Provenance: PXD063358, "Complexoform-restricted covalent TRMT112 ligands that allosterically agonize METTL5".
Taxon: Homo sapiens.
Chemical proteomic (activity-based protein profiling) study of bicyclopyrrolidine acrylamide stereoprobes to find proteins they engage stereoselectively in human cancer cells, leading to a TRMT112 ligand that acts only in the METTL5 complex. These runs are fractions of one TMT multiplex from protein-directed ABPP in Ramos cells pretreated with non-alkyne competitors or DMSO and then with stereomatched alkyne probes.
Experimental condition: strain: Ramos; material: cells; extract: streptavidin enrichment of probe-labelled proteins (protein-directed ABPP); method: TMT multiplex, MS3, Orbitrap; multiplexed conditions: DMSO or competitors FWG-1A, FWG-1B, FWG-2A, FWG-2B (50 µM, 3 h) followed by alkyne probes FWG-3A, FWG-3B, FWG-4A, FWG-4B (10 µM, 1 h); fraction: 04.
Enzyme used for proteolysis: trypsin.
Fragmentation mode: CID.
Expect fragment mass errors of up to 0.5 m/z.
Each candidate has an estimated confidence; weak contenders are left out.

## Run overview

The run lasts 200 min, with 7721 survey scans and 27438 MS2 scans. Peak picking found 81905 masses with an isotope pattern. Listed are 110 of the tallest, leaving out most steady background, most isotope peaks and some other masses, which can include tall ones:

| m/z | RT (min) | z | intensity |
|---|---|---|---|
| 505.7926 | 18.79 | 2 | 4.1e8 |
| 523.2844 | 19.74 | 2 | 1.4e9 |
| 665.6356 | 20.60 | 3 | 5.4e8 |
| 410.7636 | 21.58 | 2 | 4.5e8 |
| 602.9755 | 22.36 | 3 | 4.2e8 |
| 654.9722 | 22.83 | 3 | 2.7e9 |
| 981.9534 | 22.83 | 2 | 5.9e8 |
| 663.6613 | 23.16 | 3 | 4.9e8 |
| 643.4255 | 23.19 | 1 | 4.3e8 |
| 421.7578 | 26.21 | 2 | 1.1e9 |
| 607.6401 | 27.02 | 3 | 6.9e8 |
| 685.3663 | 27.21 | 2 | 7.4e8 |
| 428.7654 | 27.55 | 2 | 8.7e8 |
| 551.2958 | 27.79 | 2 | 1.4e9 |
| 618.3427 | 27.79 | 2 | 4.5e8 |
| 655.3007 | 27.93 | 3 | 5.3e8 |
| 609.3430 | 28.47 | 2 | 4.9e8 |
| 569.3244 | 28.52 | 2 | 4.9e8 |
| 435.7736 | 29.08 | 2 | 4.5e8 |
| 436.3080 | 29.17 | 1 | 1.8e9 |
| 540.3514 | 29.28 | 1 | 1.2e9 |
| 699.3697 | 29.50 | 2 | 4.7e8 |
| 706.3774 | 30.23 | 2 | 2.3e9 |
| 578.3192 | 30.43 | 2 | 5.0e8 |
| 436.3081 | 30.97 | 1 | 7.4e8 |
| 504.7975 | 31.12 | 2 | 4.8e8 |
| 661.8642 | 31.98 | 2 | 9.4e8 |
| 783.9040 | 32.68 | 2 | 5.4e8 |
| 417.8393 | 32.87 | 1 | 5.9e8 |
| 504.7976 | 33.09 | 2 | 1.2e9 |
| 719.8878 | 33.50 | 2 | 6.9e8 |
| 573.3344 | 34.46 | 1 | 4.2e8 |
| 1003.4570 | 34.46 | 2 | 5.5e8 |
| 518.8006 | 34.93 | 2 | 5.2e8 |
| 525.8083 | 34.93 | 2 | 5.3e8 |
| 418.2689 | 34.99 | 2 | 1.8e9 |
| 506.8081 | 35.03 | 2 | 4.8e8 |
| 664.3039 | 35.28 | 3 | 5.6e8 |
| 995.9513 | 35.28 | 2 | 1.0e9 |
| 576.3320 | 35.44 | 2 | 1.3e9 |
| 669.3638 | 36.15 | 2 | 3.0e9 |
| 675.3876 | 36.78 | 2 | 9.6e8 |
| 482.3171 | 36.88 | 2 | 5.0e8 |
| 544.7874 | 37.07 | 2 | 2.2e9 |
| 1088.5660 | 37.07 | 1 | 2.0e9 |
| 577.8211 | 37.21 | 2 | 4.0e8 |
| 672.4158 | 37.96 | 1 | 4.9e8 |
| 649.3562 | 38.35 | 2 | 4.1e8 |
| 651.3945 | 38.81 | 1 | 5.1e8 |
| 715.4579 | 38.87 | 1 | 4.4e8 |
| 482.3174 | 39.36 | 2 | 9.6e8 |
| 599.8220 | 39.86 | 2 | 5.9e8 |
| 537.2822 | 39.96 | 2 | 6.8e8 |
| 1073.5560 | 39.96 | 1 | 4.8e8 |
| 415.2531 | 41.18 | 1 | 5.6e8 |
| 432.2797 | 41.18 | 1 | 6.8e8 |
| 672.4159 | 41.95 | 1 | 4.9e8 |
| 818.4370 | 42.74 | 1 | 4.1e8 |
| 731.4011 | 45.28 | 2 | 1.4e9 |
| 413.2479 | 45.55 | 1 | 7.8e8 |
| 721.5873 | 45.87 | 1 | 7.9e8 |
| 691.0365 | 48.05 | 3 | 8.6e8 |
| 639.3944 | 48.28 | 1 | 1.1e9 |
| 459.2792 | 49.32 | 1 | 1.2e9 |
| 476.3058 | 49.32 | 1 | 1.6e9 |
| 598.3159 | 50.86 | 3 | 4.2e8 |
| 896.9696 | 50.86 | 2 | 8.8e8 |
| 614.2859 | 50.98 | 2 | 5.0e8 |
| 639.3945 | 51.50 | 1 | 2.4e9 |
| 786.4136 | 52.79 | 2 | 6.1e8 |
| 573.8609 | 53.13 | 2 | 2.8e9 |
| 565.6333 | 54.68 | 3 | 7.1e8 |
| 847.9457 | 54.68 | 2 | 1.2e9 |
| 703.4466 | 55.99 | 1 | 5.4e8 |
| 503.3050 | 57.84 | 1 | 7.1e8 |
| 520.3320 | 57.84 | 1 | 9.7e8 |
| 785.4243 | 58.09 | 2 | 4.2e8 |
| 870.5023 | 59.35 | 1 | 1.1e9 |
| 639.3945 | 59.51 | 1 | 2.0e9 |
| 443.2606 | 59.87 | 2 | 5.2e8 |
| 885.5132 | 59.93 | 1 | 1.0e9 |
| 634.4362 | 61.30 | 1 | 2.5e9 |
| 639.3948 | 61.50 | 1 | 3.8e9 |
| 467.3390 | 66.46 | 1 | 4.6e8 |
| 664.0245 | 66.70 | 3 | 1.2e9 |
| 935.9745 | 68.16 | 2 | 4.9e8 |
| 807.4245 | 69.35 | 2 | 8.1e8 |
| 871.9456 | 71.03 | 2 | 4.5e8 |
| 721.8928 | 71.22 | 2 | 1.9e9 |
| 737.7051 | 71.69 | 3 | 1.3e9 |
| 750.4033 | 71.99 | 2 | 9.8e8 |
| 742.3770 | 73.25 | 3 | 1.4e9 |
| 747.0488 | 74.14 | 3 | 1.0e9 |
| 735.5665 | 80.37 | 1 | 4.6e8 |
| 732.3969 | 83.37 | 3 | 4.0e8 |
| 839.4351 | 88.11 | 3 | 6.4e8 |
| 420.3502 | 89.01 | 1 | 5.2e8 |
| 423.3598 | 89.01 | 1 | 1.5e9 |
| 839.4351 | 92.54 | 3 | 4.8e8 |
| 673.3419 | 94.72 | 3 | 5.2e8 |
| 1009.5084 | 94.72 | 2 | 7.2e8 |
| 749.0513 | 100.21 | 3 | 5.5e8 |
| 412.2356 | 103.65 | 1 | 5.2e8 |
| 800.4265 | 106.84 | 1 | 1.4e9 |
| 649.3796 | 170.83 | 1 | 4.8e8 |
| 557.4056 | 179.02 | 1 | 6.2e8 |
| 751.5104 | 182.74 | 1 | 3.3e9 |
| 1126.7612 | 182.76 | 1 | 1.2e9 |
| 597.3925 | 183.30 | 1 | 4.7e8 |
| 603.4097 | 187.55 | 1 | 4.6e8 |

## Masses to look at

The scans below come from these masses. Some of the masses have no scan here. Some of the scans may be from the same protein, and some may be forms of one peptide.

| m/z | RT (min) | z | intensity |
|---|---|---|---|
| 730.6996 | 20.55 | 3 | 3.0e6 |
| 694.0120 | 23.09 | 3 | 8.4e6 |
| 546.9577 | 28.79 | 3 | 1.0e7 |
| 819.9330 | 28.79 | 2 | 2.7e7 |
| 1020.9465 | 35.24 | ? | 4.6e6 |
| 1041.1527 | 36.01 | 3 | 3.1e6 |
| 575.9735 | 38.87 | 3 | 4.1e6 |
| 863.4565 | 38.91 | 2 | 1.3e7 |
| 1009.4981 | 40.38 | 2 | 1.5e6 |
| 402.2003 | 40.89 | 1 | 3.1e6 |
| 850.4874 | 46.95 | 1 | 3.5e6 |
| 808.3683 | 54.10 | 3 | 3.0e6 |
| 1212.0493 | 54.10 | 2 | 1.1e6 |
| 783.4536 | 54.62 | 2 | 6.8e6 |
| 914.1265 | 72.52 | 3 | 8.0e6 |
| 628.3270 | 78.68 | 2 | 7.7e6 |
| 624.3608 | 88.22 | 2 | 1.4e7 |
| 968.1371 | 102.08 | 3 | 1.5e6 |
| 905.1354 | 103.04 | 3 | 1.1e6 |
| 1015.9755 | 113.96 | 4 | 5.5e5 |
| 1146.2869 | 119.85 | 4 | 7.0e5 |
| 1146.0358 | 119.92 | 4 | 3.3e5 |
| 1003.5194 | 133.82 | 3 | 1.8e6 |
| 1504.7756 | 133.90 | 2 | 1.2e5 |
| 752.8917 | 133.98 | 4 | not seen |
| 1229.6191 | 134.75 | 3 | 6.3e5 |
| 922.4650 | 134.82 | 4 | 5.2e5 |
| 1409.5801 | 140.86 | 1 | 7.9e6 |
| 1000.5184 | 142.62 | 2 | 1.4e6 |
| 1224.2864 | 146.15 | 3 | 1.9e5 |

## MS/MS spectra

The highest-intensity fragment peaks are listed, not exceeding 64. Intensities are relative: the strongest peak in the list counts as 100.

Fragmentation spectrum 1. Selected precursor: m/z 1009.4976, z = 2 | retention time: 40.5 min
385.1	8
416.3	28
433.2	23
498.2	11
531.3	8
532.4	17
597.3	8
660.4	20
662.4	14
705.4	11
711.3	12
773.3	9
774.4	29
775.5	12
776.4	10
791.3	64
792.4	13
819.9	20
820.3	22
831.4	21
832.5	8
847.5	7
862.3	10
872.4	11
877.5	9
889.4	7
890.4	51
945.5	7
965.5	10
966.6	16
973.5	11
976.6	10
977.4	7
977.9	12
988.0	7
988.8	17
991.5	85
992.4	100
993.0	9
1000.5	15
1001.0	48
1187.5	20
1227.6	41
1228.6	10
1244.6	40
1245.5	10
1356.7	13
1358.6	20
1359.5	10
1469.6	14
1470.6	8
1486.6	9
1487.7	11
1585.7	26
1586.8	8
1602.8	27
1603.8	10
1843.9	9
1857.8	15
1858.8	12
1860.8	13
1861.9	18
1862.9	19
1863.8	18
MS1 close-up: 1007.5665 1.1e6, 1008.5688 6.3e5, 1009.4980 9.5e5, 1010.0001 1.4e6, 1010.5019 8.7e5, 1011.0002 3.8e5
Peptide matches:
1. [TMTpro]-QVQNGPSPDEMDIQR - 0.99
Protein: Ena/VASP-like protein (EVL, Q9UI08)
Explained peaks:
| m/z | ion |
|---|---|
| 791.3 | y(6)+ |
| 1227.6 | b(9)+ |
| 1244.6 | y(11)+ |
| 774.4 | b(4)+ |
| 416.3 | y(3)+ |
| 1602.8 | b(12)+ |
| 1585.7 | y(14)+ |
| 433.2 | b(1)+ |
| 831.4 | b(5)+ |
| 660.4 | b(3)+ |
| 1358.6 | y(12)+ |
| 1187.5 | y(10)+ |
| 532.4 | b(2)+ |
| 1000.5 | prec-H2O++ |
| 1469.6 | y(13)-NH3+ or b(11)-H2O+ |
| 662.4 | y(5)+ |
| 1356.7 | b(10)+ |
| 792.4 | y(6)+ isotope |
| 775.5 | b(4)+ isotope |
| 1487.7 | b(11)+ |
| 1603.8 | b(12)+ isotope |
| 1359.5 | y(12)+ isotope |
| 1228.6 | b(9)+ isotope |
| 1245.5 | y(11)+ isotope |
| 1486.6 | y(13)+ |
| 773.3 | y(6)-H2O+ |
| 1843.9 | b(14)+ |
| 832.5 | b(5)+ isotope |
| 1586.8 | y(14)+ isotope |
| 531.3 | y(4)+ |
| 889.4 | y(7)-NH3+ |

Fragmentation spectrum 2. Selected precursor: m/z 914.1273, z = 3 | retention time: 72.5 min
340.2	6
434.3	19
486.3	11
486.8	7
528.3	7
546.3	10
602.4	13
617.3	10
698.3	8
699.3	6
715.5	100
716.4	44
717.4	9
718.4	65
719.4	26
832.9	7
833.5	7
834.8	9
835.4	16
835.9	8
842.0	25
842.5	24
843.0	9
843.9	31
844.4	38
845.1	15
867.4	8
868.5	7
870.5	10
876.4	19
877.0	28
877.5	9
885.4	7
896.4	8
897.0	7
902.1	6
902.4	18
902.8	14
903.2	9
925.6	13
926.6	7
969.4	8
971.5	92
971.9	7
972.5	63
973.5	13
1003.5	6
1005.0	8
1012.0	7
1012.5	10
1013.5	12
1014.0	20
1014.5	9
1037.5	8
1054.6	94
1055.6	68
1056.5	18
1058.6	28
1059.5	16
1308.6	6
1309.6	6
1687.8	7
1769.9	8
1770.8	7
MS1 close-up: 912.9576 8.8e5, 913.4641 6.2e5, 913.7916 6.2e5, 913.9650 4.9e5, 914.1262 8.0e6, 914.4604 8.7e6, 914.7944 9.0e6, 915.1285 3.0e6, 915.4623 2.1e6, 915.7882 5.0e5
Peptide matches:
1. [TMTpro]-EPALPLEPDSGGNTSPGVTANGEAR - 0.90
Protein: Rho guanine nucleotide exchange factor 2 (ARHGEF2, Q92974)
Explained peaks:
| m/z | ion |
|---|---|
| 715.5 | b(4)+ |
| 1054.6 | b(7)+ |
| 971.5 | y(10)+ |
| 1055.6 | b(7)+ isotope |
| 718.4 | y(7)+ |
| 716.4 | b(4)+ isotope |
| 843.9 | y(18)++ |
| 1058.6 | y(11)+ |
| 719.4 | y(7)+ isotope |
| 842.0 | b(14)++ |
| 1014.0 | y(21)++ |
| 434.3 | b(1)+ |
| 876.4 | b(15)-H2O++ |
| 1059.5 | y(11)+ isotope |
| 835.4 | y(18)-NH3++ or y(18)-H2O++ |
| 602.4 | b(3)+ |
| 925.6 | b(6)+ |
| 486.3 | y(10)++ |
| 617.3 | y(6)+ |
| 546.3 | y(5)+ |
| 1769.9 | b(15)+ |
| 1012.0 | b(18)++ |
| 1770.8 | b(15)+ isotope |
| 832.9 | b(14)-H2O++ |
| 885.4 | b(15)++ |
| 926.6 | b(6)+ isotope |
| 528.3 | y(5)-H2O+ |

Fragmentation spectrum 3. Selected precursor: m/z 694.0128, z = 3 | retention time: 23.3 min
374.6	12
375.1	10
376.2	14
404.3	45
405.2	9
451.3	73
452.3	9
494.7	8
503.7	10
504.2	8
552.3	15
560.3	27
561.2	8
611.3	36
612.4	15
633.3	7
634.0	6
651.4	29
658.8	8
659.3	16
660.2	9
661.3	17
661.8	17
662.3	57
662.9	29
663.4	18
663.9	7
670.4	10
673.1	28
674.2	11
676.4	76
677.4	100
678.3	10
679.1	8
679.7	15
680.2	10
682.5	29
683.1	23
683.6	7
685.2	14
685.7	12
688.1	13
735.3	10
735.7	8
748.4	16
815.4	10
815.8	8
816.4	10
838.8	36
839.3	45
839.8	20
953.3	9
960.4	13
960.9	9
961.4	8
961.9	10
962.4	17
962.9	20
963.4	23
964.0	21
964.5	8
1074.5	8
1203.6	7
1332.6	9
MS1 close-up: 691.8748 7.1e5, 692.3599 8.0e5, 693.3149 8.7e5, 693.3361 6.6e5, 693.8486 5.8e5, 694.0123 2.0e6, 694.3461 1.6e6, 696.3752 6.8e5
Peptide matches:
1. [TMTpro]-VPGEQGSDEEHC[Carbamidomethyl]K[TMTpro] - 0.90
Protein: Protein timeless homolog (TIMELESS, Q9UNS1)
Explained peaks:
| m/z | ion |
|---|---|
| 451.3 | y(1)+ |
| 839.3 | y(12)++ |
| 404.3 | b(1)+ |
| 611.3 | y(2)+ |
| 748.4 | y(3)+ |
| 612.4 | y(2)+ isotope |
| 376.2 | a(1)+ |
| 374.6 | y(6)+++ or y(3)++ |
| 735.3 | b(11)++ |
| 503.7 | y(5)++ |
| 1332.6 | b(10)+ |
| 452.3 | y(1)+ isotope |
| 405.2 | b(1)+ isotope |
| 1074.5 | b(8)+ |
| 815.8 | b(12)++ |
| 1203.6 | b(9)+ |
| 633.3 | y(8)++ |

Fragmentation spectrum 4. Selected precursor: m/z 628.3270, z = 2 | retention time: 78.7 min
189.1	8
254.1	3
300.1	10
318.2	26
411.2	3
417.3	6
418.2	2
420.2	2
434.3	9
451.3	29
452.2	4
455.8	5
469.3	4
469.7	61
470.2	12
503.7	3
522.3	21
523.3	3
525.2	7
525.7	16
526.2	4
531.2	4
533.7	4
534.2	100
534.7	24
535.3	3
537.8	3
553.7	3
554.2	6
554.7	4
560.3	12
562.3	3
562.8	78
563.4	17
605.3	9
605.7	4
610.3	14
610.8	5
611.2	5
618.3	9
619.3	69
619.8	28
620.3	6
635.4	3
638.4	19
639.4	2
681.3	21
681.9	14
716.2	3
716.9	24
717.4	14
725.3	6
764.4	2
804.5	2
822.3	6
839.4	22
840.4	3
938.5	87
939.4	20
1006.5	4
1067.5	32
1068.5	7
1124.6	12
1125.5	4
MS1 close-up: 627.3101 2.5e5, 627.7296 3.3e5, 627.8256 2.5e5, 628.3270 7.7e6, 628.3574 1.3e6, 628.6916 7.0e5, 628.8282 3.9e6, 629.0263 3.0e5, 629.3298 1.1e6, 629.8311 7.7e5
Peptide matches:
1. [TMTpro]-EGFSNVEGI - 0.99
Protein: ATPase family gene 2 protein homolog B (AFG2B, Q9BVQ7)
Explained peaks:
| m/z | ion |
|---|---|
| 938.5 | b(6)+ |
| 619.3 | prec-H2O++ |
| 1067.5 | b(7)+ |
| 318.2 | y(3)+ |
| 839.4 | b(5)+ |
| 939.4 | b(6)+ isotope |
| 638.4 | b(3)+ |
| 610.3 | a(3)+ |
| 1124.6 | b(8)+ |
| 300.1 | y(3)-H2O+ |
| 618.3 | y(6)+ |
| 434.3 | b(1)+ |
| 189.1 | y(2)+ |
| 1068.5 | b(7)+ isotope |
| 725.3 | b(4)+ |
| 417.3 | y(4)+ |
| 531.2 | y(5)+ |
| 1125.5 | b(8)+ isotope |
| 840.4 | b(5)+ isotope |
| 639.4 | b(3)+ isotope |
| 804.5 | y(8)-H2O+ |

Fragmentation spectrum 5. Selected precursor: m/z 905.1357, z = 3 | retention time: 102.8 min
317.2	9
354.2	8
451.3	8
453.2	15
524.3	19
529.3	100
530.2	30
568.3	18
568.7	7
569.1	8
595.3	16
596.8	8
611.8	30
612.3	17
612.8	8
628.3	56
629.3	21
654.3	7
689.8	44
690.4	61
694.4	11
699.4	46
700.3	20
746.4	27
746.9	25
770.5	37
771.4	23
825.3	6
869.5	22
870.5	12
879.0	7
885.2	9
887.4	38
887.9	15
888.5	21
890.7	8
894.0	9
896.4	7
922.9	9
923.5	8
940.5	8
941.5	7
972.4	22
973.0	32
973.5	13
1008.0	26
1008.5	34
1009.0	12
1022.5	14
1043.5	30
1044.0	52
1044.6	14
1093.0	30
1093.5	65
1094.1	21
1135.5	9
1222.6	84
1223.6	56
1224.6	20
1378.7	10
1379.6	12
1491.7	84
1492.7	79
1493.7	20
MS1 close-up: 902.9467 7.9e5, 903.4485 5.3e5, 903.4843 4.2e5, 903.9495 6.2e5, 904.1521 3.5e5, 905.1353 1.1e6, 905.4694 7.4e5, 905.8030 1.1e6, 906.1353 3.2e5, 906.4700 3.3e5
Peptide matches:
1. [TMTpro]-VESTADDLGDALPGGAAVAAVPDAAR - 0.90
Protein: Ribosomal oxygenase 1 (RIOX1, Q9H6W3)
Explained peaks:
| m/z | ion |
|---|---|
| 529.3 | y(5)+ |
| 1491.7 | b(12)+ |
| 1222.6 | y(14)+ |
| 1492.7 | b(12)+ isotope |
| 1093.5 | b(21)++ |
| 1223.6 | y(14)+ isotope |
| 628.3 | y(6)+ |
| 1044.0 | b(20)++ |
| 699.4 | y(7)+ |
| 689.8 | b(11)++ |
| 887.4 | b(16)++ |
| 770.5 | y(8)+ |
| 1008.5 | b(19)++ |
| 973.0 | b(18)++ |
| 530.2 | y(5)+ isotope |
| 611.8 | y(14)++ |
| 746.4 | b(12)++ |
| 771.4 | y(8)+ isotope |
| 869.5 | y(9)+ |
| 629.3 | y(6)+ isotope |
| 700.3 | y(7)+ isotope |
| 1022.5 | b(7)+ |
| 870.5 | y(9)+ isotope |
| 1378.7 | b(11)+ |
| 922.9 | b(17)++ |
| 1135.5 | b(8)+ |
| 317.2 | y(3)+ |
| 940.5 | y(10)+ |
| 596.8 | b(9)++ |
| 654.3 | b(10)++ |

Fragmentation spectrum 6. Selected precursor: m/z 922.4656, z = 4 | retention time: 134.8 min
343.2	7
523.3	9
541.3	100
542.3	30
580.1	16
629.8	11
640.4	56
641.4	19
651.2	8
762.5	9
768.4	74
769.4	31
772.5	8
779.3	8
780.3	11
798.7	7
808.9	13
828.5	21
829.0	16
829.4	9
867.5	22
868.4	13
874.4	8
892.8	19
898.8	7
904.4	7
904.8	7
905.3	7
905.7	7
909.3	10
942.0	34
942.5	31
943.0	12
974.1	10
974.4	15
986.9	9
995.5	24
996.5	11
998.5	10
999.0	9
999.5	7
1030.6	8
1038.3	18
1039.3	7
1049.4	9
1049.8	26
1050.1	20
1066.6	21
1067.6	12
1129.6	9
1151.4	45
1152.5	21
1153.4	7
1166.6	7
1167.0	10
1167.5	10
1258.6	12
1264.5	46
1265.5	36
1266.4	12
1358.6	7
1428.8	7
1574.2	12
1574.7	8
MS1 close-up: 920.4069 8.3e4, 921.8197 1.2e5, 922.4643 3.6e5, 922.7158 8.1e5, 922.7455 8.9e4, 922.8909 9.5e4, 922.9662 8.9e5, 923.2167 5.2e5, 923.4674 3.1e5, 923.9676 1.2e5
Peptide matches:
1. [Acetyl]-M[Oxidation]ENM[Oxidation]AEEELLPLEK[TMTpro]EEVEVAQVQVPTPAR - 0.99
Protein: tRNA (guanine(27)-N(2))-dimethyltransferase (TRMT1L, Q7Z2T5)
Explained peaks:
| m/z | ion |
|---|---|
| 541.3 | y(5)+ |
| 768.4 | y(7)+ |
| 640.4 | y(6)+ |
| 1264.5 | b(10)+ |
| 1151.4 | b(9)+ |
| 1265.5 | b(10)+ isotope |
| 769.4 | y(7)+ isotope |
| 542.3 | y(5)+ isotope |
| 995.5 | y(9)+ |
| 867.5 | y(8)+ |
| 1066.6 | y(10)+ |
| 1152.5 | b(9)+ isotope |
| 641.4 | y(6)+ isotope |
| 1038.3 | b(8)+ |
| 580.1 | b(4)+ |
| 868.4 | y(8)+ isotope |
| 1574.2 | b(24)++ |
| 1067.6 | y(10)+ isotope |
| 996.5 | y(9)+ isotope |
| 780.3 | b(6)+ |
| 909.3 | b(7)+ |
| 523.3 | y(5)-H2O+ |
| 651.2 | b(5)+ |
| 343.2 | y(3)+ |
| 1166.6 | y(28)+++ |
| 1039.3 | b(8)+ isotope |

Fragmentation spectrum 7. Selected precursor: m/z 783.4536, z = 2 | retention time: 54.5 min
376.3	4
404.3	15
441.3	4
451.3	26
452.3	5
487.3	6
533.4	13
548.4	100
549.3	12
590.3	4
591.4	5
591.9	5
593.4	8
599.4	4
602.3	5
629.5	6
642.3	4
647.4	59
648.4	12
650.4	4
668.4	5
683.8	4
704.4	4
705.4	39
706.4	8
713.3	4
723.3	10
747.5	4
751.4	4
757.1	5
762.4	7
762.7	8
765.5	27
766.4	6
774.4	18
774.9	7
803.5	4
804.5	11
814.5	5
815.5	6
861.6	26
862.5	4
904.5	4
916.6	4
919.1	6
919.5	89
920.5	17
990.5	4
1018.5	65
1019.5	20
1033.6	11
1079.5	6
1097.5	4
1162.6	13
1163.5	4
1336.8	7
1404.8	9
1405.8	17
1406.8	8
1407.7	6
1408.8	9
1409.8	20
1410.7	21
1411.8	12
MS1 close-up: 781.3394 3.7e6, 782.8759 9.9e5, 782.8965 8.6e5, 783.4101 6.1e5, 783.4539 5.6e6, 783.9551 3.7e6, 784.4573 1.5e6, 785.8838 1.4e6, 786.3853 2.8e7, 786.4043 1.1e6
Peptide matches:
1. [TMTpro]-VEGDVDVPK[TMTpro] - 0.99
Protein: Gasdermin-A (GSDMA, Q96QA5)
Explained peaks:
| m/z | ion |
|---|---|
| 548.4 | y(2)+ |
| 919.5 | b(6)+ |
| 1018.5 | b(7)+ |
| 647.4 | y(3)+ |
| 705.4 | b(4)+ |
| 861.6 | y(5)+ |
| 451.3 | y(1)+ |
| 1019.5 | b(7)+ isotope |
| 774.4 | prec-H2O++ |
| 920.5 | b(6)+ isotope |
| 404.3 | b(1)+ |
| 1162.6 | y(8)+ |
| 533.4 | b(2)+ |
| 549.3 | y(2)+ isotope |
| 648.4 | y(3)+ isotope |
| 804.5 | b(5)+ |
| 1033.6 | y(7)+ |
| 762.7 | y(4)+ |
| 706.4 | b(4)+ isotope |
| 629.5 | y(3)-H2O+ |
| 452.3 | y(1)+ isotope |
| 590.3 | b(3)+ |
| 376.3 | a(1)+ |
| 862.5 | y(5)+ isotope |
| 1163.5 | y(8)+ isotope |
| 990.5 | a(7)+ |

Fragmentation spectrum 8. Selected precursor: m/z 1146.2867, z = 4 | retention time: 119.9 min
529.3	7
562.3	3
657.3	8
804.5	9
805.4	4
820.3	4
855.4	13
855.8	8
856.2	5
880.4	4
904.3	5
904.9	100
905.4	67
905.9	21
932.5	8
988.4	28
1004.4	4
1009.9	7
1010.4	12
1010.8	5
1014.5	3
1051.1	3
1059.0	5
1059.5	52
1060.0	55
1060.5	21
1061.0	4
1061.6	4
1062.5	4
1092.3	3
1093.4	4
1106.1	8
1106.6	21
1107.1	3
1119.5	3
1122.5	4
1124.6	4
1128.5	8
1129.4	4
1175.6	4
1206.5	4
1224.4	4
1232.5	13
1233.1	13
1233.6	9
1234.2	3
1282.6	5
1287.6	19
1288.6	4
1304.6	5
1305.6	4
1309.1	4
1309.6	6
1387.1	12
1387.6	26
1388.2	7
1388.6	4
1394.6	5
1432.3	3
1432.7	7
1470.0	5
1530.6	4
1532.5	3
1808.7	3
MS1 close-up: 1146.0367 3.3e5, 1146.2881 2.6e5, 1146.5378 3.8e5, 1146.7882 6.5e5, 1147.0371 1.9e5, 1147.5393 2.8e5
Peptide matches:
1. [TMTpro]-AADDREEDGC[Carbamidomethyl]SQAVPLVPLTEENEEAM[Oxidation]ENEQFQQLLR at M+1 - 0.80
2. [TMTpro]-AADDREEDGC[Carbamidomethyl]SQAVPLVPLTEEN[Deamidated]EEAM[Oxidation]ENEQFQQLLR - 0.05
3. other - 0.15
Either deamidation, or the instrument picked a heavier isotope.
Protein: Protein timeless homolog (TIMELESS, Q9UNS1)
Explained peaks, taking the likeliest candidate:
| m/z | ion |
|---|---|
| 904.9 | b(14)++ |
| 1060.0 | b(17)++ |
| 1387.6 | y(23)++ |
| 1287.6 | y(10)-NH3+ |
| 1233.1 | y(20)++ |
| 855.4 | b(13)++ |
| 1010.4 | b(16)++ |
| 804.5 | y(6)+ |
| 657.3 | y(5)+ |
| 932.5 | y(7)+ |
| 529.3 | y(4)+ |
| 1304.6 | y(10)+ |
| 1206.5 | b(8)+ |
| 805.4 | y(6)+ isotope |
| 1175.6 | y(9)+ |
| 1288.6 | y(10)-NH3+ isotope |
| 1305.6 | y(10)+ isotope |
| 562.3 | b(3)+ |
| 1808.7 | b(14)+ |

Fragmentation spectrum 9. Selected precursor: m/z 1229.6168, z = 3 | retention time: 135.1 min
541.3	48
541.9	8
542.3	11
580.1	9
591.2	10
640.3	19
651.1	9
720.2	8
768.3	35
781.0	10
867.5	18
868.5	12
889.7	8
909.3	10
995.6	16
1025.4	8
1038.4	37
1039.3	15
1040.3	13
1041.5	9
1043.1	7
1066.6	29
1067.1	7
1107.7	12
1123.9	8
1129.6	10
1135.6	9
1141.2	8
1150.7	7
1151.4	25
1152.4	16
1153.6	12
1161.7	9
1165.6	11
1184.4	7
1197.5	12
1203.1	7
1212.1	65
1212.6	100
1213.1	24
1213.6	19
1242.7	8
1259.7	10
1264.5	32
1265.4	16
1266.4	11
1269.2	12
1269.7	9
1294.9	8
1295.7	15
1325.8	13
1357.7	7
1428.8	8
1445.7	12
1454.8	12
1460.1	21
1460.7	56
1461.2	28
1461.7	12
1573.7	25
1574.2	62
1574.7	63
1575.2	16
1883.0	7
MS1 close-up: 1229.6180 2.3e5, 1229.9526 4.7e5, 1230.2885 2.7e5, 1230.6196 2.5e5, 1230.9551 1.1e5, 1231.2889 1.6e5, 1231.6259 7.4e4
The same neutral mass as scan 6, at another charge and at about the same time. Shared peaks include scan 6's b(10)+, b(24)++, y(5)+, y(6)+, y(7)+, y(8)+, y(9)+ and y(10)+.
Peptide matches:
1. [Acetyl]-M[Oxidation]ENM[Oxidation]AEEELLPLEK[TMTpro]EEVEVAQVQVPTPAR - 0.99
Protein: tRNA (guanine(27)-N(2))-dimethyltransferase (TRMT1L, Q7Z2T5)
Explained peaks:
| m/z | ion |
|---|---|
| 1212.6 | y(19)++ |
| 1574.2 | b(24)++ |
| 1460.7 | b(22)++ |
| 541.3 | y(5)+ |
| 1038.4 | b(8)+ |
| 768.3 | y(7)+ |
| 1264.5 | b(10)+ |
| 1066.6 | y(10)+ |
| 1151.4 | b(9)+ |
| 640.3 | y(6)+ |
| 867.5 | y(8)+ |
| 995.6 | y(9)+ |
| 1152.4 | b(9)+ isotope |
| 1265.4 | b(10)+ isotope |
| 1039.3 | b(8)+ isotope |
| 1197.5 | b(17)++ |
| 1269.2 | y(20)++ |
| 1454.8 | y(23)++ |
| 1445.7 | y(23)-NH3++ or y(23)-H2O++ |
| 868.5 | y(8)+ isotope |
| 1165.6 | y(11)+ |
| 909.3 | b(7)+ |
| 1259.7 | y(20)-H2O++ |
| 580.1 | b(4)+ |
| 651.1 | b(5)+ |
| 1123.9 | y(27)+++ |
| 1203.1 | y(19)-H2O++ |
| 1043.1 | y(16)++ |

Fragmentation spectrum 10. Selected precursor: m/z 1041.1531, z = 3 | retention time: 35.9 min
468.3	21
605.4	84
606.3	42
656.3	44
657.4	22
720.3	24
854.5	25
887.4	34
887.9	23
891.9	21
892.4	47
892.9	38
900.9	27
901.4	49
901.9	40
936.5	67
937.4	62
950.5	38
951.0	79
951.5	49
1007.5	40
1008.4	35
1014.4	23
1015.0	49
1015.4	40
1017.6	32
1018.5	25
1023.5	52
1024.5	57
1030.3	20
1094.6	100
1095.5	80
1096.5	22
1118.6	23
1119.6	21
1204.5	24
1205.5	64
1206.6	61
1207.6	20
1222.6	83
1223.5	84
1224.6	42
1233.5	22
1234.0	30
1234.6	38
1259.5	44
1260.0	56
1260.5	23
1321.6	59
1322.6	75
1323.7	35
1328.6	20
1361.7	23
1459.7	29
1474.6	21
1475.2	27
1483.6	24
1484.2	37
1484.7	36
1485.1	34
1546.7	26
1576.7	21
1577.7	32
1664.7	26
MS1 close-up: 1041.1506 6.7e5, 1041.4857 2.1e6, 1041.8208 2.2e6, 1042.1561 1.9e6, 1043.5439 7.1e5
Peptide matches:
1. [TMTpro]-YSTPTYTGGQSESHVQSASEDTVTER - 0.99
Protein: tRNA (guanine(27)-N(2))-dimethyltransferase (TRMT1L, Q7Z2T5)
Explained peaks:
| m/z | ion |
|---|---|
| 1094.6 | y(10)+ |
| 605.4 | y(5)+ |
| 1222.6 | y(11)+ |
| 1095.5 | y(10)+ isotope |
| 951.0 | b(15)++ |
| 936.5 | y(8)+ |
| 1321.6 | y(12)+ |
| 1015.0 | b(16)++ |
| 656.3 | b(3)+ |
| 1259.5 | b(21)++ |
| 606.3 | y(5)+ isotope |
| 1007.5 | y(9)+ |
| 1017.6 | b(6)+ |
| 1234.0 | y(23)++ |
| 900.9 | b(14)++ |
| 1018.5 | b(6)+ isotope |
| 854.5 | b(5)+ |
| 720.3 | y(6)+ |
| 1204.5 | y(11)-H2O+ |
| 1118.6 | b(7)+ |
| 657.4 | b(3)+ isotope |
| 891.9 | b(14)-H2O++ |
| 468.3 | b(1)+ |
| 1576.7 | b(12)+ |
| 1474.6 | b(25)++ |

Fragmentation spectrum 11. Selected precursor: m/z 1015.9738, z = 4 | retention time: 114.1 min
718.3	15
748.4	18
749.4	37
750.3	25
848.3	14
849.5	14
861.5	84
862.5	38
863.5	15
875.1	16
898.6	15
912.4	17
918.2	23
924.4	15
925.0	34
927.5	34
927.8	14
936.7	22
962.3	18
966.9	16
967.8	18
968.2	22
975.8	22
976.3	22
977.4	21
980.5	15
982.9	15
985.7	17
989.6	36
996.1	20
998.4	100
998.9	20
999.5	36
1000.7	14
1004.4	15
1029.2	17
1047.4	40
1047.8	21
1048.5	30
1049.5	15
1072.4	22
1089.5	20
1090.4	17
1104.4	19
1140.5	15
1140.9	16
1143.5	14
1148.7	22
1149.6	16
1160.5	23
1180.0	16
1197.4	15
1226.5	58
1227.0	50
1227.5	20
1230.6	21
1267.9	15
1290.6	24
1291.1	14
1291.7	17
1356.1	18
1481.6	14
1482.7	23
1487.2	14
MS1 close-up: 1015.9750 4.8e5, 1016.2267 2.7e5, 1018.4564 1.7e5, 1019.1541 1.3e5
Peptide matches:
1. [TMTpro]-DNLTLWTSDMQGDGEEQNK[TMTpro]EALQDVEDENQ at M+1 - 0.25
2. [TMTpro]-DNLTLWTSDMQGDGEEQN[Deamidated]K[TMTpro]EALQDVEDENQ - 0.20
3. [TMTpro]-DN[Deamidated]LTLWTSDMQGDGEEQNK[TMTpro]EALQDVEDENQ - 0.15
4. [TMTpro]-DNLTLWTSDMQGDGEEQ[Deamidated]NK[TMTpro]EALQDVEDENQ - 0.10
5. other - 0.30
Protein: 14-3-3 protein epsilon (YWHAE, P62258), if the peptide is right
Explained peaks, taking the likeliest candidate:
| m/z | ion |
|---|---|
| 861.5 | b(5)+ |
| 1226.5 | y(19)++ |
| 1047.4 | y(15)++ or b(6)+ |
| 862.5 | b(5)+ isotope |
| 1160.5 | y(10)+ |
| 1148.7 | b(7)+ |
| 976.3 | y(8)+ |
| 1089.5 | y(9)+ |
| 748.4 | b(4)+ |
| 1090.4 | y(9)+ isotope |
| 1149.6 | b(7)+ isotope |
| 1140.5 | y(17)++ |
| 1481.6 | b(10)+ |
| 848.3 | y(7)+ |
| 1143.5 | y(10)-NH3+ |

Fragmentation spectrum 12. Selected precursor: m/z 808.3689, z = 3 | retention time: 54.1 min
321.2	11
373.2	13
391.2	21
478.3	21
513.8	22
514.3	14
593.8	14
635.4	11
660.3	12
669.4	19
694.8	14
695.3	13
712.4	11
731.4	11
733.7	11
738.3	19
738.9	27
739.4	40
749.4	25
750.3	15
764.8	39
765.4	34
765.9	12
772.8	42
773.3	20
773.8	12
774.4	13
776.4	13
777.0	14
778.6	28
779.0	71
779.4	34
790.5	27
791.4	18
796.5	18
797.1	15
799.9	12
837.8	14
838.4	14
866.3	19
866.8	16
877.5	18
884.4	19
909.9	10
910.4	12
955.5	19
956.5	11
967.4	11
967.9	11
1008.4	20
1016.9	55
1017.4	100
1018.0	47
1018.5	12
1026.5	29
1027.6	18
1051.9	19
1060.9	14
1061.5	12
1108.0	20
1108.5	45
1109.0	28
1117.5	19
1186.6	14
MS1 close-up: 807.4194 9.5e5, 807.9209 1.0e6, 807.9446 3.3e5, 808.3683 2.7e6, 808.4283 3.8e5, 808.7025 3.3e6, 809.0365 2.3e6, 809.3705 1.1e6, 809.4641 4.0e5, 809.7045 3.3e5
Peptide matches:
1. [TMTpro]-GGSYSQAAC[Carbamidomethyl]SDSAQGSDVSLTA - 0.90
Protein: HLA class I histocompatibility antigen, B alpha chain (HLA-B, P01889)
Explained peaks:
| m/z | ion |
|---|---|
| 1017.4 | b(18)++ |
| 764.8 | b(13)-H2O++ |
| 1026.5 | b(8)+ |
| 749.4 | y(8)+ |
| 478.3 | a(3)+ or b(7)++ |
| 391.2 | y(4)+ |
| 866.3 | b(15)++ or b(6)-H2O+ |
| 884.4 | b(6)+ |
| 738.3 | b(12)++ or b(5)-H2O+ |
| 955.5 | b(7)+ |
| 669.4 | b(4)+ |
| 1027.6 | b(8)+ isotope |
| 877.5 | y(9)+ |
| 750.3 | y(8)+ isotope |
| 837.8 | b(14)++ |
| 694.8 | b(11)++ |
| 1186.6 | b(9)+ |
| 373.2 | y(4)-H2O+ |
| 956.5 | b(7)+ isotope |
| 967.4 | b(17)++ |
| 909.9 | b(16)++ |

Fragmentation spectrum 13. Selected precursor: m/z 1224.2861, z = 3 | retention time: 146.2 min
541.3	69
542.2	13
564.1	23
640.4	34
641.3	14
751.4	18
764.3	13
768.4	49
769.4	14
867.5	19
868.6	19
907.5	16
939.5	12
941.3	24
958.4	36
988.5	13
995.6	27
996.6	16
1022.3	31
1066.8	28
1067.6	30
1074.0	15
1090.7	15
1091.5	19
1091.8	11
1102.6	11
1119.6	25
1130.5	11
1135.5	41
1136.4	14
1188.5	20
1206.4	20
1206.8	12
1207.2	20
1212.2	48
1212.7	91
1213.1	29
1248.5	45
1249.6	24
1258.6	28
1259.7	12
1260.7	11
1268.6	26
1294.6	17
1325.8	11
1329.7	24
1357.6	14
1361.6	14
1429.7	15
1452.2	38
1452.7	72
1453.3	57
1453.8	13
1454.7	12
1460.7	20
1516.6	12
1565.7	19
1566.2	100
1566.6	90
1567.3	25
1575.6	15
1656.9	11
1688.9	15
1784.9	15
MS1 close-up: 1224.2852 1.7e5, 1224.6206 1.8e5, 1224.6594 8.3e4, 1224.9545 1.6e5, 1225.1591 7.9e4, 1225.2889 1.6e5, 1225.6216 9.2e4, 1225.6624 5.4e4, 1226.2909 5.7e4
Compared with scan 9, this peptide measures about 15.99 Da lighter. The peaks in common include that scan's y(5)+, y(6)+, y(7)+, y(8)+, y(9)+ and y(19)++. Shifted by that mass, divided by the ion's charge: scan 9's b(4)+ to 564.1, b(8)+ to 1022.3, b(9)+ to 1135.5, b(10)+ to 1248.5, b(22)++ to 1452.7.
Peptide matches:
1. [Acetyl]-MENM[Oxidation]AEEELLPLEK[TMTpro]EEVEVAQVQVPTPAR - 0.55
2. [Acetyl]-M[Oxidation]ENMAEEELLPLEK[TMTpro]EEVEVAQVQVPTPAR - 0.35
Positional isomers that this scan does not fully resolve.
Protein: tRNA (guanine(27)-N(2))-dimethyltransferase (TRMT1L, Q7Z2T5)
Explained peaks, taking the likeliest candidate:
| m/z | ion |
|---|---|
| 1566.2 | b(24)++ |
| 1212.7 | y(19)++ |
| 1452.7 | b(22)++ |
| 541.3 | y(5)+ |
| 768.4 | y(7)+ |
| 1248.5 | b(10)+ |
| 1135.5 | b(9)+ |
| 640.4 | y(6)+ |
| 1022.3 | b(8)+ |
| 995.6 | y(9)+ |
| 1268.6 | y(20)++ |
| 1249.6 | b(10)+ isotope |
| 1329.7 | b(20)-H2O++ |
| 564.1 | b(4)+ |
| 867.5 | y(8)+ |
| 996.6 | y(9)+ isotope |
| 641.3 | y(6)+ isotope |
| 769.4 | y(7)+ isotope |
| 1136.4 | b(9)+ isotope |
| 542.2 | y(5)+ isotope |
| 764.3 | b(6)+ |
| 1516.6 | b(23)++ |
| 1130.5 | b(16)-H2O++ |

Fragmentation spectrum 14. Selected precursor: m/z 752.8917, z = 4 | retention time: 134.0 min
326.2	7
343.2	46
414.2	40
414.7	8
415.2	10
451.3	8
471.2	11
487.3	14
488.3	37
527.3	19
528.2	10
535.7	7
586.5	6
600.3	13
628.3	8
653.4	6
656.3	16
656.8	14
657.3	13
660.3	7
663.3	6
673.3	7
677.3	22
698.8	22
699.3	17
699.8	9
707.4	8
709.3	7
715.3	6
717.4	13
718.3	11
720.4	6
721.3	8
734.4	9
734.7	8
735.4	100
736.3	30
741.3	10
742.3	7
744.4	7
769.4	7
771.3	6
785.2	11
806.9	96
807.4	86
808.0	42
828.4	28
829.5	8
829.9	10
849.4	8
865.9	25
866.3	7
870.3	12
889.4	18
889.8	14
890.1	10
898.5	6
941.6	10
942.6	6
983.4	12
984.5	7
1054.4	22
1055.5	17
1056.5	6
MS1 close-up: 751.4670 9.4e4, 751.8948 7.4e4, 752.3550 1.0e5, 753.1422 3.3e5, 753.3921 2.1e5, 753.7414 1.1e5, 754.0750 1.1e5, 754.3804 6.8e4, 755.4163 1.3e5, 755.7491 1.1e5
Peptide matches:
1. [TMTpro]-GAGPQLLEELDNAPGSDAAELELAPAR - 0.90
Protein: Zinc finger HIT domain-containing protein 2 (ZNHIT2, Q9UHR6)
Explained peaks:
| m/z | ion |
|---|---|
| 806.9 | b(13)++ |
| 343.2 | y(3)+ |
| 414.2 | y(4)+ |
| 828.4 | b(6)+ |
| 698.8 | y(14)++ |
| 527.3 | y(5)+ |
| 656.3 | y(6)+ |
| 941.6 | b(7)+ |
| 734.4 | y(15)++ |
| 829.5 | b(6)+ isotope |
| 849.4 | y(17)++ |
| 769.4 | y(7)+ |
| 326.2 | y(3)-NH3+ |
| 898.5 | y(8)+ |
| 715.3 | b(5)+ |
| 942.6 | b(7)+ isotope |

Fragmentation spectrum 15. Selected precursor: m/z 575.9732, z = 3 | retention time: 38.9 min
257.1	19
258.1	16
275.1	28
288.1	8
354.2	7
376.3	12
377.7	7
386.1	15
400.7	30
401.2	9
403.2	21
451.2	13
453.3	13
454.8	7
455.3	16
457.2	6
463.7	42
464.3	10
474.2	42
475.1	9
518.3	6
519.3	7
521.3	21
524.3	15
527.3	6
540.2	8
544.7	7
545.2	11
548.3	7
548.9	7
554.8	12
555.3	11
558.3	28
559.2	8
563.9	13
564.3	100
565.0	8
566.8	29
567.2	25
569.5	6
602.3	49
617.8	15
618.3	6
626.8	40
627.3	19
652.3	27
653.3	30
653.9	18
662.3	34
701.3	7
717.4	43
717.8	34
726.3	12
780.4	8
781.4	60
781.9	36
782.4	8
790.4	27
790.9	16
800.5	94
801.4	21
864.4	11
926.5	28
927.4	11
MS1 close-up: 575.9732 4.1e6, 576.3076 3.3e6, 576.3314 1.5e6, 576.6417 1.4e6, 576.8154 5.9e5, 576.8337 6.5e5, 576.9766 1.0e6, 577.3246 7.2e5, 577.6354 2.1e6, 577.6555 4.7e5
Peptide matches:
1. [TMTpro]-APEPTPQQVAQQQ - 0.99
Protein: Chromodomain-helicase-DNA-binding protein 4 (CHD4, Q14839)
Explained peaks:
| m/z | ion |
|---|---|
| 800.5 | b(5)+ |
| 781.4 | b(12)-H2O++ |
| 602.3 | b(3)+ |
| 717.4 | b(11)-H2O++ |
| 474.2 | y(4)+ |
| 626.8 | b(9)++ |
| 662.3 | b(10)++ |
| 653.3 | b(10)-H2O++ |
| 926.5 | y(8)+ |
| 275.1 | y(2)+ |
| 790.4 | b(12)++ |
| 801.4 | b(5)+ isotope |
| 403.2 | y(3)+ |
| 257.1 | y(2)-H2O+ |
| 455.3 | b(2)-H2O+ |
| 617.8 | b(9)-H2O++ |
| 386.1 | y(3)-NH3+ |
| 726.3 | b(11)++ |
| 376.3 | b(1)+ |
| 927.4 | y(8)+ isotope |
| 475.1 | y(4)+ isotope |
| 701.3 | y(6)+ |
| 454.8 | y(8)-H2O++ |
| 457.2 | y(4)-NH3+ |

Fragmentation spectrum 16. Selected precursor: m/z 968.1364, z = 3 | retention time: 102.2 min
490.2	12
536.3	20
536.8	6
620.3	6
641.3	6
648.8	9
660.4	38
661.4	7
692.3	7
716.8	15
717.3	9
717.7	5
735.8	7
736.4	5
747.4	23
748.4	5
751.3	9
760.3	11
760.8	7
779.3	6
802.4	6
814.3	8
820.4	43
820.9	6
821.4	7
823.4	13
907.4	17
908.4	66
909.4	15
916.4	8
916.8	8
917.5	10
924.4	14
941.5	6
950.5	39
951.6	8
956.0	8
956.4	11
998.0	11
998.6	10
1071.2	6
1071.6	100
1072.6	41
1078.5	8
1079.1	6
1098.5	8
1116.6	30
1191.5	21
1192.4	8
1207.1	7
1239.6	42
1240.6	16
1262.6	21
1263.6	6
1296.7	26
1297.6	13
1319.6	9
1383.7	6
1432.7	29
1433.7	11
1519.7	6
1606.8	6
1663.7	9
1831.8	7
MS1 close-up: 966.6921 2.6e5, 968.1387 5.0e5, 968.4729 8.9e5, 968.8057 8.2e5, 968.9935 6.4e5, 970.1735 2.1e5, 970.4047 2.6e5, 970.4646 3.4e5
Peptide matches:
1. [TMTpro]-ETEDEPGEAGLSSGPAPGGLSGLWER - 0.99
Protein: Zinc finger HIT domain-containing protein 2 (ZNHIT2, Q9UHR6)
Explained peaks:
| m/z | ion |
|---|---|
| 1071.6 | y(10)+ |
| 908.4 | b(5)+ |
| 1239.6 | y(12)+ |
| 1072.6 | y(10)+ isotope |
| 660.4 | y(5)+ |
| 1432.7 | b(11)+ |
| 1296.7 | y(13)+ |
| 747.4 | y(6)+ |
| 1191.5 | b(8)+ |
| 1262.6 | b(9)+ |
| 536.3 | y(10)++ |
| 907.4 | b(16)-H2O++ |
| 1240.6 | y(12)+ isotope |
| 909.4 | b(5)+ isotope |
| 1297.6 | y(13)+ isotope |
| 823.4 | b(14)-H2O++ |
| 490.2 | y(3)+ |
| 998.0 | y(21)++ |
| 1433.7 | b(11)+ isotope |
| 760.3 | b(12)++ |
| 917.5 | y(8)+ |
| 1663.7 | b(14)+ |
| 648.8 | y(13)++ |
| 1319.6 | b(10)+ |
| 751.3 | a(4)+ |
| 916.4 | b(16)++ |
| 1078.5 | b(20)++ |
| 1192.4 | b(8)+ isotope |
| 956.0 | b(17)-H2O++ |
| 661.4 | y(5)+ isotope |
| 1207.1 | b(23)++ |
| 1831.8 | b(16)+ |
| 692.3 | y(14)++ |
| 735.8 | y(15)++ |
| 779.3 | b(4)+ |
| 620.3 | y(12)++ |
| 1383.7 | y(14)+ |
| 1519.7 | b(12)+ |
| 1606.8 | b(13)+ |
| 1263.6 | b(9)+ isotope |
| 820.9 | y(17)++ |
| 748.4 | y(6)+ isotope |

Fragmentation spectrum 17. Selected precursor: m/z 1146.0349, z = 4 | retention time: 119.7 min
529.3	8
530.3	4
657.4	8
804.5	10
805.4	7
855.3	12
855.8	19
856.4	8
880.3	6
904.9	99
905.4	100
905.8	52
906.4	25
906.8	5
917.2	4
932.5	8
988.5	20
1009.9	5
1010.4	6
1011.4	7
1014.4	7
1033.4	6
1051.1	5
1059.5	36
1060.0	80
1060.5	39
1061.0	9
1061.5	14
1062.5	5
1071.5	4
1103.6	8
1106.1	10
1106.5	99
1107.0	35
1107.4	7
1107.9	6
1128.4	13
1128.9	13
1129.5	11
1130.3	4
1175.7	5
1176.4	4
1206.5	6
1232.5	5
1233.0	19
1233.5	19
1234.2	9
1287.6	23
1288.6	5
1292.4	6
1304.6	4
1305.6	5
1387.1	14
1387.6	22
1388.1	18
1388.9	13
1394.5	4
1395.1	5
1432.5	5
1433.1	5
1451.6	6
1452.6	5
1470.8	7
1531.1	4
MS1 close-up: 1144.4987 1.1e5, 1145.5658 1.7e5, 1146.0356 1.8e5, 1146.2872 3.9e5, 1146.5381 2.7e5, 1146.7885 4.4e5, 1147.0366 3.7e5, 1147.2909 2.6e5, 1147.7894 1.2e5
Peptide matches:
1. [TMTpro]-AADDREEDGC[Carbamidomethyl]SQAVPLVPLTEENEEAM[Oxidation]ENEQFQQLLR - 0.90
Protein: Protein timeless homolog (TIMELESS, Q9UNS1)
Explained peaks:
| m/z | ion |
|---|---|
| 905.4 | b(14)++ |
| 1060.0 | b(17)++ |
| 1287.6 | y(10)-NH3+ |
| 1387.6 | y(23)++ |
| 1233.0 | y(20)++ |
| 855.8 | b(13)++ |
| 804.5 | y(6)+ |
| 657.4 | y(5)+ |
| 529.3 | y(4)+ |
| 932.5 | y(7)+ |
| 1206.5 | b(8)+ |
| 1451.6 | y(11)+ |
| 1288.6 | y(10)-NH3+ isotope |
| 1009.9 | b(16)++ |
| 1452.6 | y(11)+ isotope |
| 1175.7 | y(9)+ |
| 1304.6 | y(10)+ |

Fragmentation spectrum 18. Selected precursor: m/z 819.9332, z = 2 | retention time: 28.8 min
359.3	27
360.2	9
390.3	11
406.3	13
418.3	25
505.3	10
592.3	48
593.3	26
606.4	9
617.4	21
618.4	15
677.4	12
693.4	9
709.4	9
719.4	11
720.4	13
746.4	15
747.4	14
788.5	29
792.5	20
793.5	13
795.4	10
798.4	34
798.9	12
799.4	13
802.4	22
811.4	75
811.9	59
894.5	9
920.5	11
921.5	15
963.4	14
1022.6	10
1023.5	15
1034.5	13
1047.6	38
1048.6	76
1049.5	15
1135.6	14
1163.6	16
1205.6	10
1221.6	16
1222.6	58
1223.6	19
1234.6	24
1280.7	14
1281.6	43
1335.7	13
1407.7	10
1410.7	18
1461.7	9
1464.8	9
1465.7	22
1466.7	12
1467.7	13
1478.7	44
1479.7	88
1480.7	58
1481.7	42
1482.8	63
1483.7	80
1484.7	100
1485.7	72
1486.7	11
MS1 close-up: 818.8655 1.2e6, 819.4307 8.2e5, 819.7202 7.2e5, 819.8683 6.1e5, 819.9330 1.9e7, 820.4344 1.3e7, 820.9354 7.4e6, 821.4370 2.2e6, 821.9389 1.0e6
Peptide matches:
1. [TMTpro]-LSTASEETVQNR - 0.90
Protein: WD repeat-containing protein 62 (WDR62, O43379)
Explained peaks:
| m/z | ion |
|---|---|
| 811.4 | prec-H2O++ |
| 811.9 | prec-NH3++ |
| 1222.6 | b(9)+ |
| 418.3 | b(1)+ |
| 617.4 | y(5)+ |
| 1223.6 | b(9)+ isotope |
| 1221.6 | y(11)+ |
| 746.4 | y(6)+ or b(5)-H2O+ |
| 677.4 | b(4)+ |
| 390.3 | a(1)+ |
| 1022.6 | b(7)+ |
| 505.3 | b(2)+ |
| 1464.8 | b(11)+ |
| 606.4 | b(3)+ |

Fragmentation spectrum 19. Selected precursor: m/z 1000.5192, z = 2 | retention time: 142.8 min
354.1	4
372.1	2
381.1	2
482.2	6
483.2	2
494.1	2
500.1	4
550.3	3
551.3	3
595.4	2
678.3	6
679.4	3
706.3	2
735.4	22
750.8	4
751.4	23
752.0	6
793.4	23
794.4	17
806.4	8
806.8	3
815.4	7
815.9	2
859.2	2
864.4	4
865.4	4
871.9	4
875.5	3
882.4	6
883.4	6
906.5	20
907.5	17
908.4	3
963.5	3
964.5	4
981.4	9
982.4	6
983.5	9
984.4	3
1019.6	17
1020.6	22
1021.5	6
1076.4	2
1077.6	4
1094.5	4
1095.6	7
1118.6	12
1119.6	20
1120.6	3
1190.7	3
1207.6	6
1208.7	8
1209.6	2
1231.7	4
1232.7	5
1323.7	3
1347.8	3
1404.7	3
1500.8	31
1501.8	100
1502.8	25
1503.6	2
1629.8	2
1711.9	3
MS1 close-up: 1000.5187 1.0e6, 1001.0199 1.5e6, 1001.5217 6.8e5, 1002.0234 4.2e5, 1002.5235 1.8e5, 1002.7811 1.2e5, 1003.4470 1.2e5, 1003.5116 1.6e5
Peptide matches: not identified

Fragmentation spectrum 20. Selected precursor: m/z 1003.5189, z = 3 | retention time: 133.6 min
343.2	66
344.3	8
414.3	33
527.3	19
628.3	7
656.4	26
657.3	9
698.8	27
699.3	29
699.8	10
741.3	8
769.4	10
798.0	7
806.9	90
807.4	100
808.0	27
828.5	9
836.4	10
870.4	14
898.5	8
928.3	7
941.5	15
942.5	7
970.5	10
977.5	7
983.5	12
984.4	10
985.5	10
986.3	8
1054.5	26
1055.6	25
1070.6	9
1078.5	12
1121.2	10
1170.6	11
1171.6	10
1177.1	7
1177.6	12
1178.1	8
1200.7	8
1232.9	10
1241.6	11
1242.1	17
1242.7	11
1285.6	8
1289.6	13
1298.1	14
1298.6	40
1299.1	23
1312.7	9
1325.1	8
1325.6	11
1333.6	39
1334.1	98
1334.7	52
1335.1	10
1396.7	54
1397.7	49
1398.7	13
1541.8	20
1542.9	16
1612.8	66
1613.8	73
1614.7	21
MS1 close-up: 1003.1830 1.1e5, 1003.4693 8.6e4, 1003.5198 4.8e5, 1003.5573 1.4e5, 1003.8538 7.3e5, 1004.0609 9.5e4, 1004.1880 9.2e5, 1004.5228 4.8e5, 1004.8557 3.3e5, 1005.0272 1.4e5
The same neutral mass as scan 14, at another charge and at about the same time. Recurring here: scan 14's b(7)+, b(13)++, y(3)+, y(4)+, y(5)+, y(6)+, y(7)+ and y(8)+.
Peptide matches:
1. [TMTpro]-GAGPQLLEELDNAPGSDAAELELAPAR - 0.99
Protein: Zinc finger HIT domain-containing protein 2 (ZNHIT2, Q9UHR6)
Explained peaks:
| m/z | ion |
|---|---|
| 807.4 | b(13)++ |
| 1334.1 | b(24)++ |
| 1613.8 | b(13)+ isotope |
| 343.2 | y(3)+ |
| 1612.8 | b(13)+ |
| 1396.7 | y(14)+ |
| 1397.7 | y(14)+ isotope |
| 1298.6 | b(23)++ |
| 414.3 | y(4)+ |
| 699.3 | y(14)++ |
| 656.4 | y(6)+ |
| 1541.8 | b(12)+ |
| 527.3 | y(5)+ |
| 1542.9 | b(12)+ isotope |
| 941.5 | b(7)+ |
| 1241.6 | b(22)++ |
| 1242.7 | y(12)+ |
| 769.4 | y(7)+ |
| 970.5 | y(19)++ |
| 1070.6 | b(8)+ |
| 1312.7 | b(10)+ |
| 657.3 | y(6)+ isotope |
| 828.5 | b(6)+ |
| 898.5 | y(8)+ |
| 798.0 | b(13)-H2O++ |
| 942.5 | b(7)+ isotope |
| 1177.1 | b(21)++ |

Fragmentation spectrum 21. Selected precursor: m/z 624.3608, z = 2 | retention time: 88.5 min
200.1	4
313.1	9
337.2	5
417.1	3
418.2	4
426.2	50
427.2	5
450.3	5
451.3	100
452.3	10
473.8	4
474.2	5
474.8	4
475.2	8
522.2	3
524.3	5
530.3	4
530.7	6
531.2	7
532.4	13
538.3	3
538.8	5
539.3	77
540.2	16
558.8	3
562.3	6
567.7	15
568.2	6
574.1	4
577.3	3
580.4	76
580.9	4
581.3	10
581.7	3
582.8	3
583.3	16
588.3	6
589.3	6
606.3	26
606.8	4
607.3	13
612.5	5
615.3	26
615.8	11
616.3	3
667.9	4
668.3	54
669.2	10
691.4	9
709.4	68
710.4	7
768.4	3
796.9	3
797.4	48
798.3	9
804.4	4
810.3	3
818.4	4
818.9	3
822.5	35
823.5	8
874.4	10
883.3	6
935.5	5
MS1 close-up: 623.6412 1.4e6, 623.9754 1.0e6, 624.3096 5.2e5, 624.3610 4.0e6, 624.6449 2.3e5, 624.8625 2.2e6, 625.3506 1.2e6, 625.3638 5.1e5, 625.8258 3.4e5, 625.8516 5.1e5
Peptide matches:
1. [Acetyl]-AAQLLEEK[TMTpro] - 0.99
Protein: E3 ubiquitin-protein ligase TRIM65 (TRIM65, Q6PJ69)
Explained peaks:
| m/z | ion |
|---|---|
| 451.3 | y(1)+ |
| 539.3 | b(5)+ |
| 580.4 | y(2)+ |
| 709.4 | y(3)+ |
| 668.3 | b(6)+ |
| 426.2 | b(4)+ |
| 797.4 | b(7)+ |
| 822.5 | y(4)+ |
| 615.3 | prec-H2O++ |
| 540.2 | b(5)+ isotope |
| 567.7 | y(7)++ |
| 532.4 | y(6)++ |
| 669.2 | b(6)+ isotope |
| 452.3 | y(1)+ isotope |
| 313.1 | b(3)+ |
| 798.3 | b(7)+ isotope |
| 691.4 | y(3)-H2O+ |
| 823.5 | y(4)+ isotope |
| 710.4 | y(3)+ isotope |
| 562.3 | y(2)-H2O+ |
| 427.2 | b(4)+ isotope |
| 935.5 | y(5)+ |
| 804.4 | y(4)-H2O+ |
| 522.2 | b(5)-NH3+ |

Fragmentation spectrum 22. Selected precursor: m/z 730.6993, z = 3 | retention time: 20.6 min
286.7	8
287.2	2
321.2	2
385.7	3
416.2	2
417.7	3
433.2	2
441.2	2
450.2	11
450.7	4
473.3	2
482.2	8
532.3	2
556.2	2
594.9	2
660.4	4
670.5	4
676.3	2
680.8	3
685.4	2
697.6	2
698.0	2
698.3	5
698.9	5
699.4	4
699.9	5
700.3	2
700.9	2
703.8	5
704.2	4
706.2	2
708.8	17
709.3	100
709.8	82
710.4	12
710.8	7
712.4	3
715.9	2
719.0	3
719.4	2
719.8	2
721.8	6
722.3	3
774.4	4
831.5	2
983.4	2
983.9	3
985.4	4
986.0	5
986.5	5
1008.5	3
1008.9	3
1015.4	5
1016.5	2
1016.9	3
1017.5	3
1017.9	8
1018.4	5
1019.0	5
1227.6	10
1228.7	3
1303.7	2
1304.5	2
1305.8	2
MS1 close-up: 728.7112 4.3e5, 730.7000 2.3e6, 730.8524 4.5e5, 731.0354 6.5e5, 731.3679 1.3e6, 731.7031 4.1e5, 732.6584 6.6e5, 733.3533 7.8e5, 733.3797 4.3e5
Against scan 1, the neutral mass is about 172.10 Da heavier. Recurring here: that scan's b(1)+, b(2)+, b(3)+, b(4)+, b(5)+ and b(9)+.
Peptide matches:
1. [TMTpro]-QVQNGPSPDEM[Oxidation]DIQRR - 0.90
Protein: Ena/VASP-like protein (EVL, Q9UI08)
Explained peaks:
| m/z | ion |
|---|---|
| 708.8 | y(12)++ |
| 1227.6 | b(9)+ |
| 286.7 | y(4)++ |
| 482.2 | y(7)++ |
| 1015.4 | b(7)+ |
| 660.4 | b(3)+ |
| 774.4 | b(4)+ |
| 1228.7 | b(9)+ isotope |
| 1008.5 | b(15)++ |
| 417.7 | y(6)++ |
| 532.3 | b(2)+ |
| 1016.5 | b(7)+ isotope |
| 433.2 | b(1)+ |
| 441.2 | y(3)-H2O+ |
| 831.5 | b(5)+ |

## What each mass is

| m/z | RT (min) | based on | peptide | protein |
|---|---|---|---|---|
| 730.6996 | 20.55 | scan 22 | [TMTpro]-QVQNGPSPDEM[Oxidation]DIQRR | EVL |
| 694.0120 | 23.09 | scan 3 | [TMTpro]-VPGEQGSDEEHC[Carbamidomethyl]K[TMTpro] | TIMELESS |
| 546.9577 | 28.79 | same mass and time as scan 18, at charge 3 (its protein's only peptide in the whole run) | [TMTpro]-LSTASEETVQNR | WDR62 (rests on one peptide) |
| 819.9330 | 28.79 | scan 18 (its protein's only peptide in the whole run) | [TMTpro]-LSTASEETVQNR | WDR62 (rests on one peptide) |
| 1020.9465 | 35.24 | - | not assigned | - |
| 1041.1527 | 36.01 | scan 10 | [TMTpro]-YSTPTYTGGQSESHVQSASEDTVTER | TRMT1L |
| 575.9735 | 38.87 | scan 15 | [TMTpro]-APEPTPQQVAQQQ | CHD4 |
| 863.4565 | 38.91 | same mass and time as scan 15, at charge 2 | [TMTpro]-APEPTPQQVAQQQ | CHD4 |
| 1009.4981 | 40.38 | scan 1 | [TMTpro]-QVQNGPSPDEMDIQR | EVL |
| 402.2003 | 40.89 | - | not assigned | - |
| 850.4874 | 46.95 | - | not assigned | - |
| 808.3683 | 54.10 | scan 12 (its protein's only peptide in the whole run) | [TMTpro]-GGSYSQAAC[Carbamidomethyl]SDSAQGSDVSLTA | HLA-B (rests on one peptide) |
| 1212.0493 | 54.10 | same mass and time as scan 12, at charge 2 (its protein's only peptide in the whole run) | [TMTpro]-GGSYSQAAC[Carbamidomethyl]SDSAQGSDVSLTA | HLA-B (rests on one peptide) |
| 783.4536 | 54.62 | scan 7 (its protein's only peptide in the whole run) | [TMTpro]-VEGDVDVPK[TMTpro] | GSDMA (rests on one peptide) |
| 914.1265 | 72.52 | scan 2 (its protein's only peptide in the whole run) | [TMTpro]-EPALPLEPDSGGNTSPGVTANGEAR | ARHGEF2 (rests on one peptide) |
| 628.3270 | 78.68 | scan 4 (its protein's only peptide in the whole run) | [TMTpro]-EGFSNVEGI | AFG2B (rests on one peptide) |
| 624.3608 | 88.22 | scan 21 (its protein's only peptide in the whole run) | [Acetyl]-AAQLLEEK[TMTpro] | TRIM65 (rests on one peptide) |
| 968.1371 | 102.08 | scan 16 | [TMTpro]-ETEDEPGEAGLSSGPAPGGLSGLWER | ZNHIT2 |
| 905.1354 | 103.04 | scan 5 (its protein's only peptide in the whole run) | [TMTpro]-VESTADDLGDALPGGAAVAAVPDAAR | RIOX1 (rests on one peptide) |
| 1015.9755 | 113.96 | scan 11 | [TMTpro]-DNLTLWTSDMQGDGEEQNK[TMTpro]EALQDVEDENQ at M+1 (only a guess) | YWHAE, if the peptide is right |
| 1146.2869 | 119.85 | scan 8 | [TMTpro]-AADDREEDGC[Carbamidomethyl]SQAVPLVPLTEENEEAM[Oxidation]ENEQFQQLLR at M+1 (uncertain) | TIMELESS |
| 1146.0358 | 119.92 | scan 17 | [TMTpro]-AADDREEDGC[Carbamidomethyl]SQAVPLVPLTEENEEAM[Oxidation]ENEQFQQLLR | TIMELESS |
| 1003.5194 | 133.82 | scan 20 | [TMTpro]-GAGPQLLEELDNAPGSDAAELELAPAR | ZNHIT2 |
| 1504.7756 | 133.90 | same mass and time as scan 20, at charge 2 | [TMTpro]-GAGPQLLEELDNAPGSDAAELELAPAR | ZNHIT2 |
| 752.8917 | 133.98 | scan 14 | [TMTpro]-GAGPQLLEELDNAPGSDAAELELAPAR | ZNHIT2 |
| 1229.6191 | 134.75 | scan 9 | [Acetyl]-M[Oxidation]ENM[Oxidation]AEEELLPLEK[TMTpro]EEVEVAQVQVPTPAR | TRMT1L |
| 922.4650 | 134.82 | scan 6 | [Acetyl]-M[Oxidation]ENM[Oxidation]AEEELLPLEK[TMTpro]EEVEVAQVQVPTPAR | TRMT1L |
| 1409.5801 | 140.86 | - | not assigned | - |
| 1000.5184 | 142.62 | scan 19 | not assigned | - |
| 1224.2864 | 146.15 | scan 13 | [Acetyl]-MENM[Oxidation]AEEELLPLEK[TMTpro]EEVEVAQVQVPTPAR (site uncertain) | TRMT1L |

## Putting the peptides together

- Scans 1 and 22: 2 peptides of Ena/VASP-like protein (EVL, Q9UI08). These scans cover residues 124-139 of its 416 residues.
- Scans 3, 8 and 17: 2 peptides of Protein timeless homolog (TIMELESS, Q9UNS1). These scans cover residues 1029-1065 and 1115-1127 of its 1208 residues.
- Scans 6, 9, 10 and 13: 2 peptides of tRNA (guanine(27)-N(2))-dimethyltransferase (TRMT1L, Q7Z2T5). These scans cover residues 1-29 and 691-716 of its 733 residues.
- Scans 14, 16 and 20: 2 peptides of Zinc finger HIT domain-containing protein 2 (ZNHIT2, Q9UHR6). These scans cover residues 76-101 and 134-160 of its 403 residues.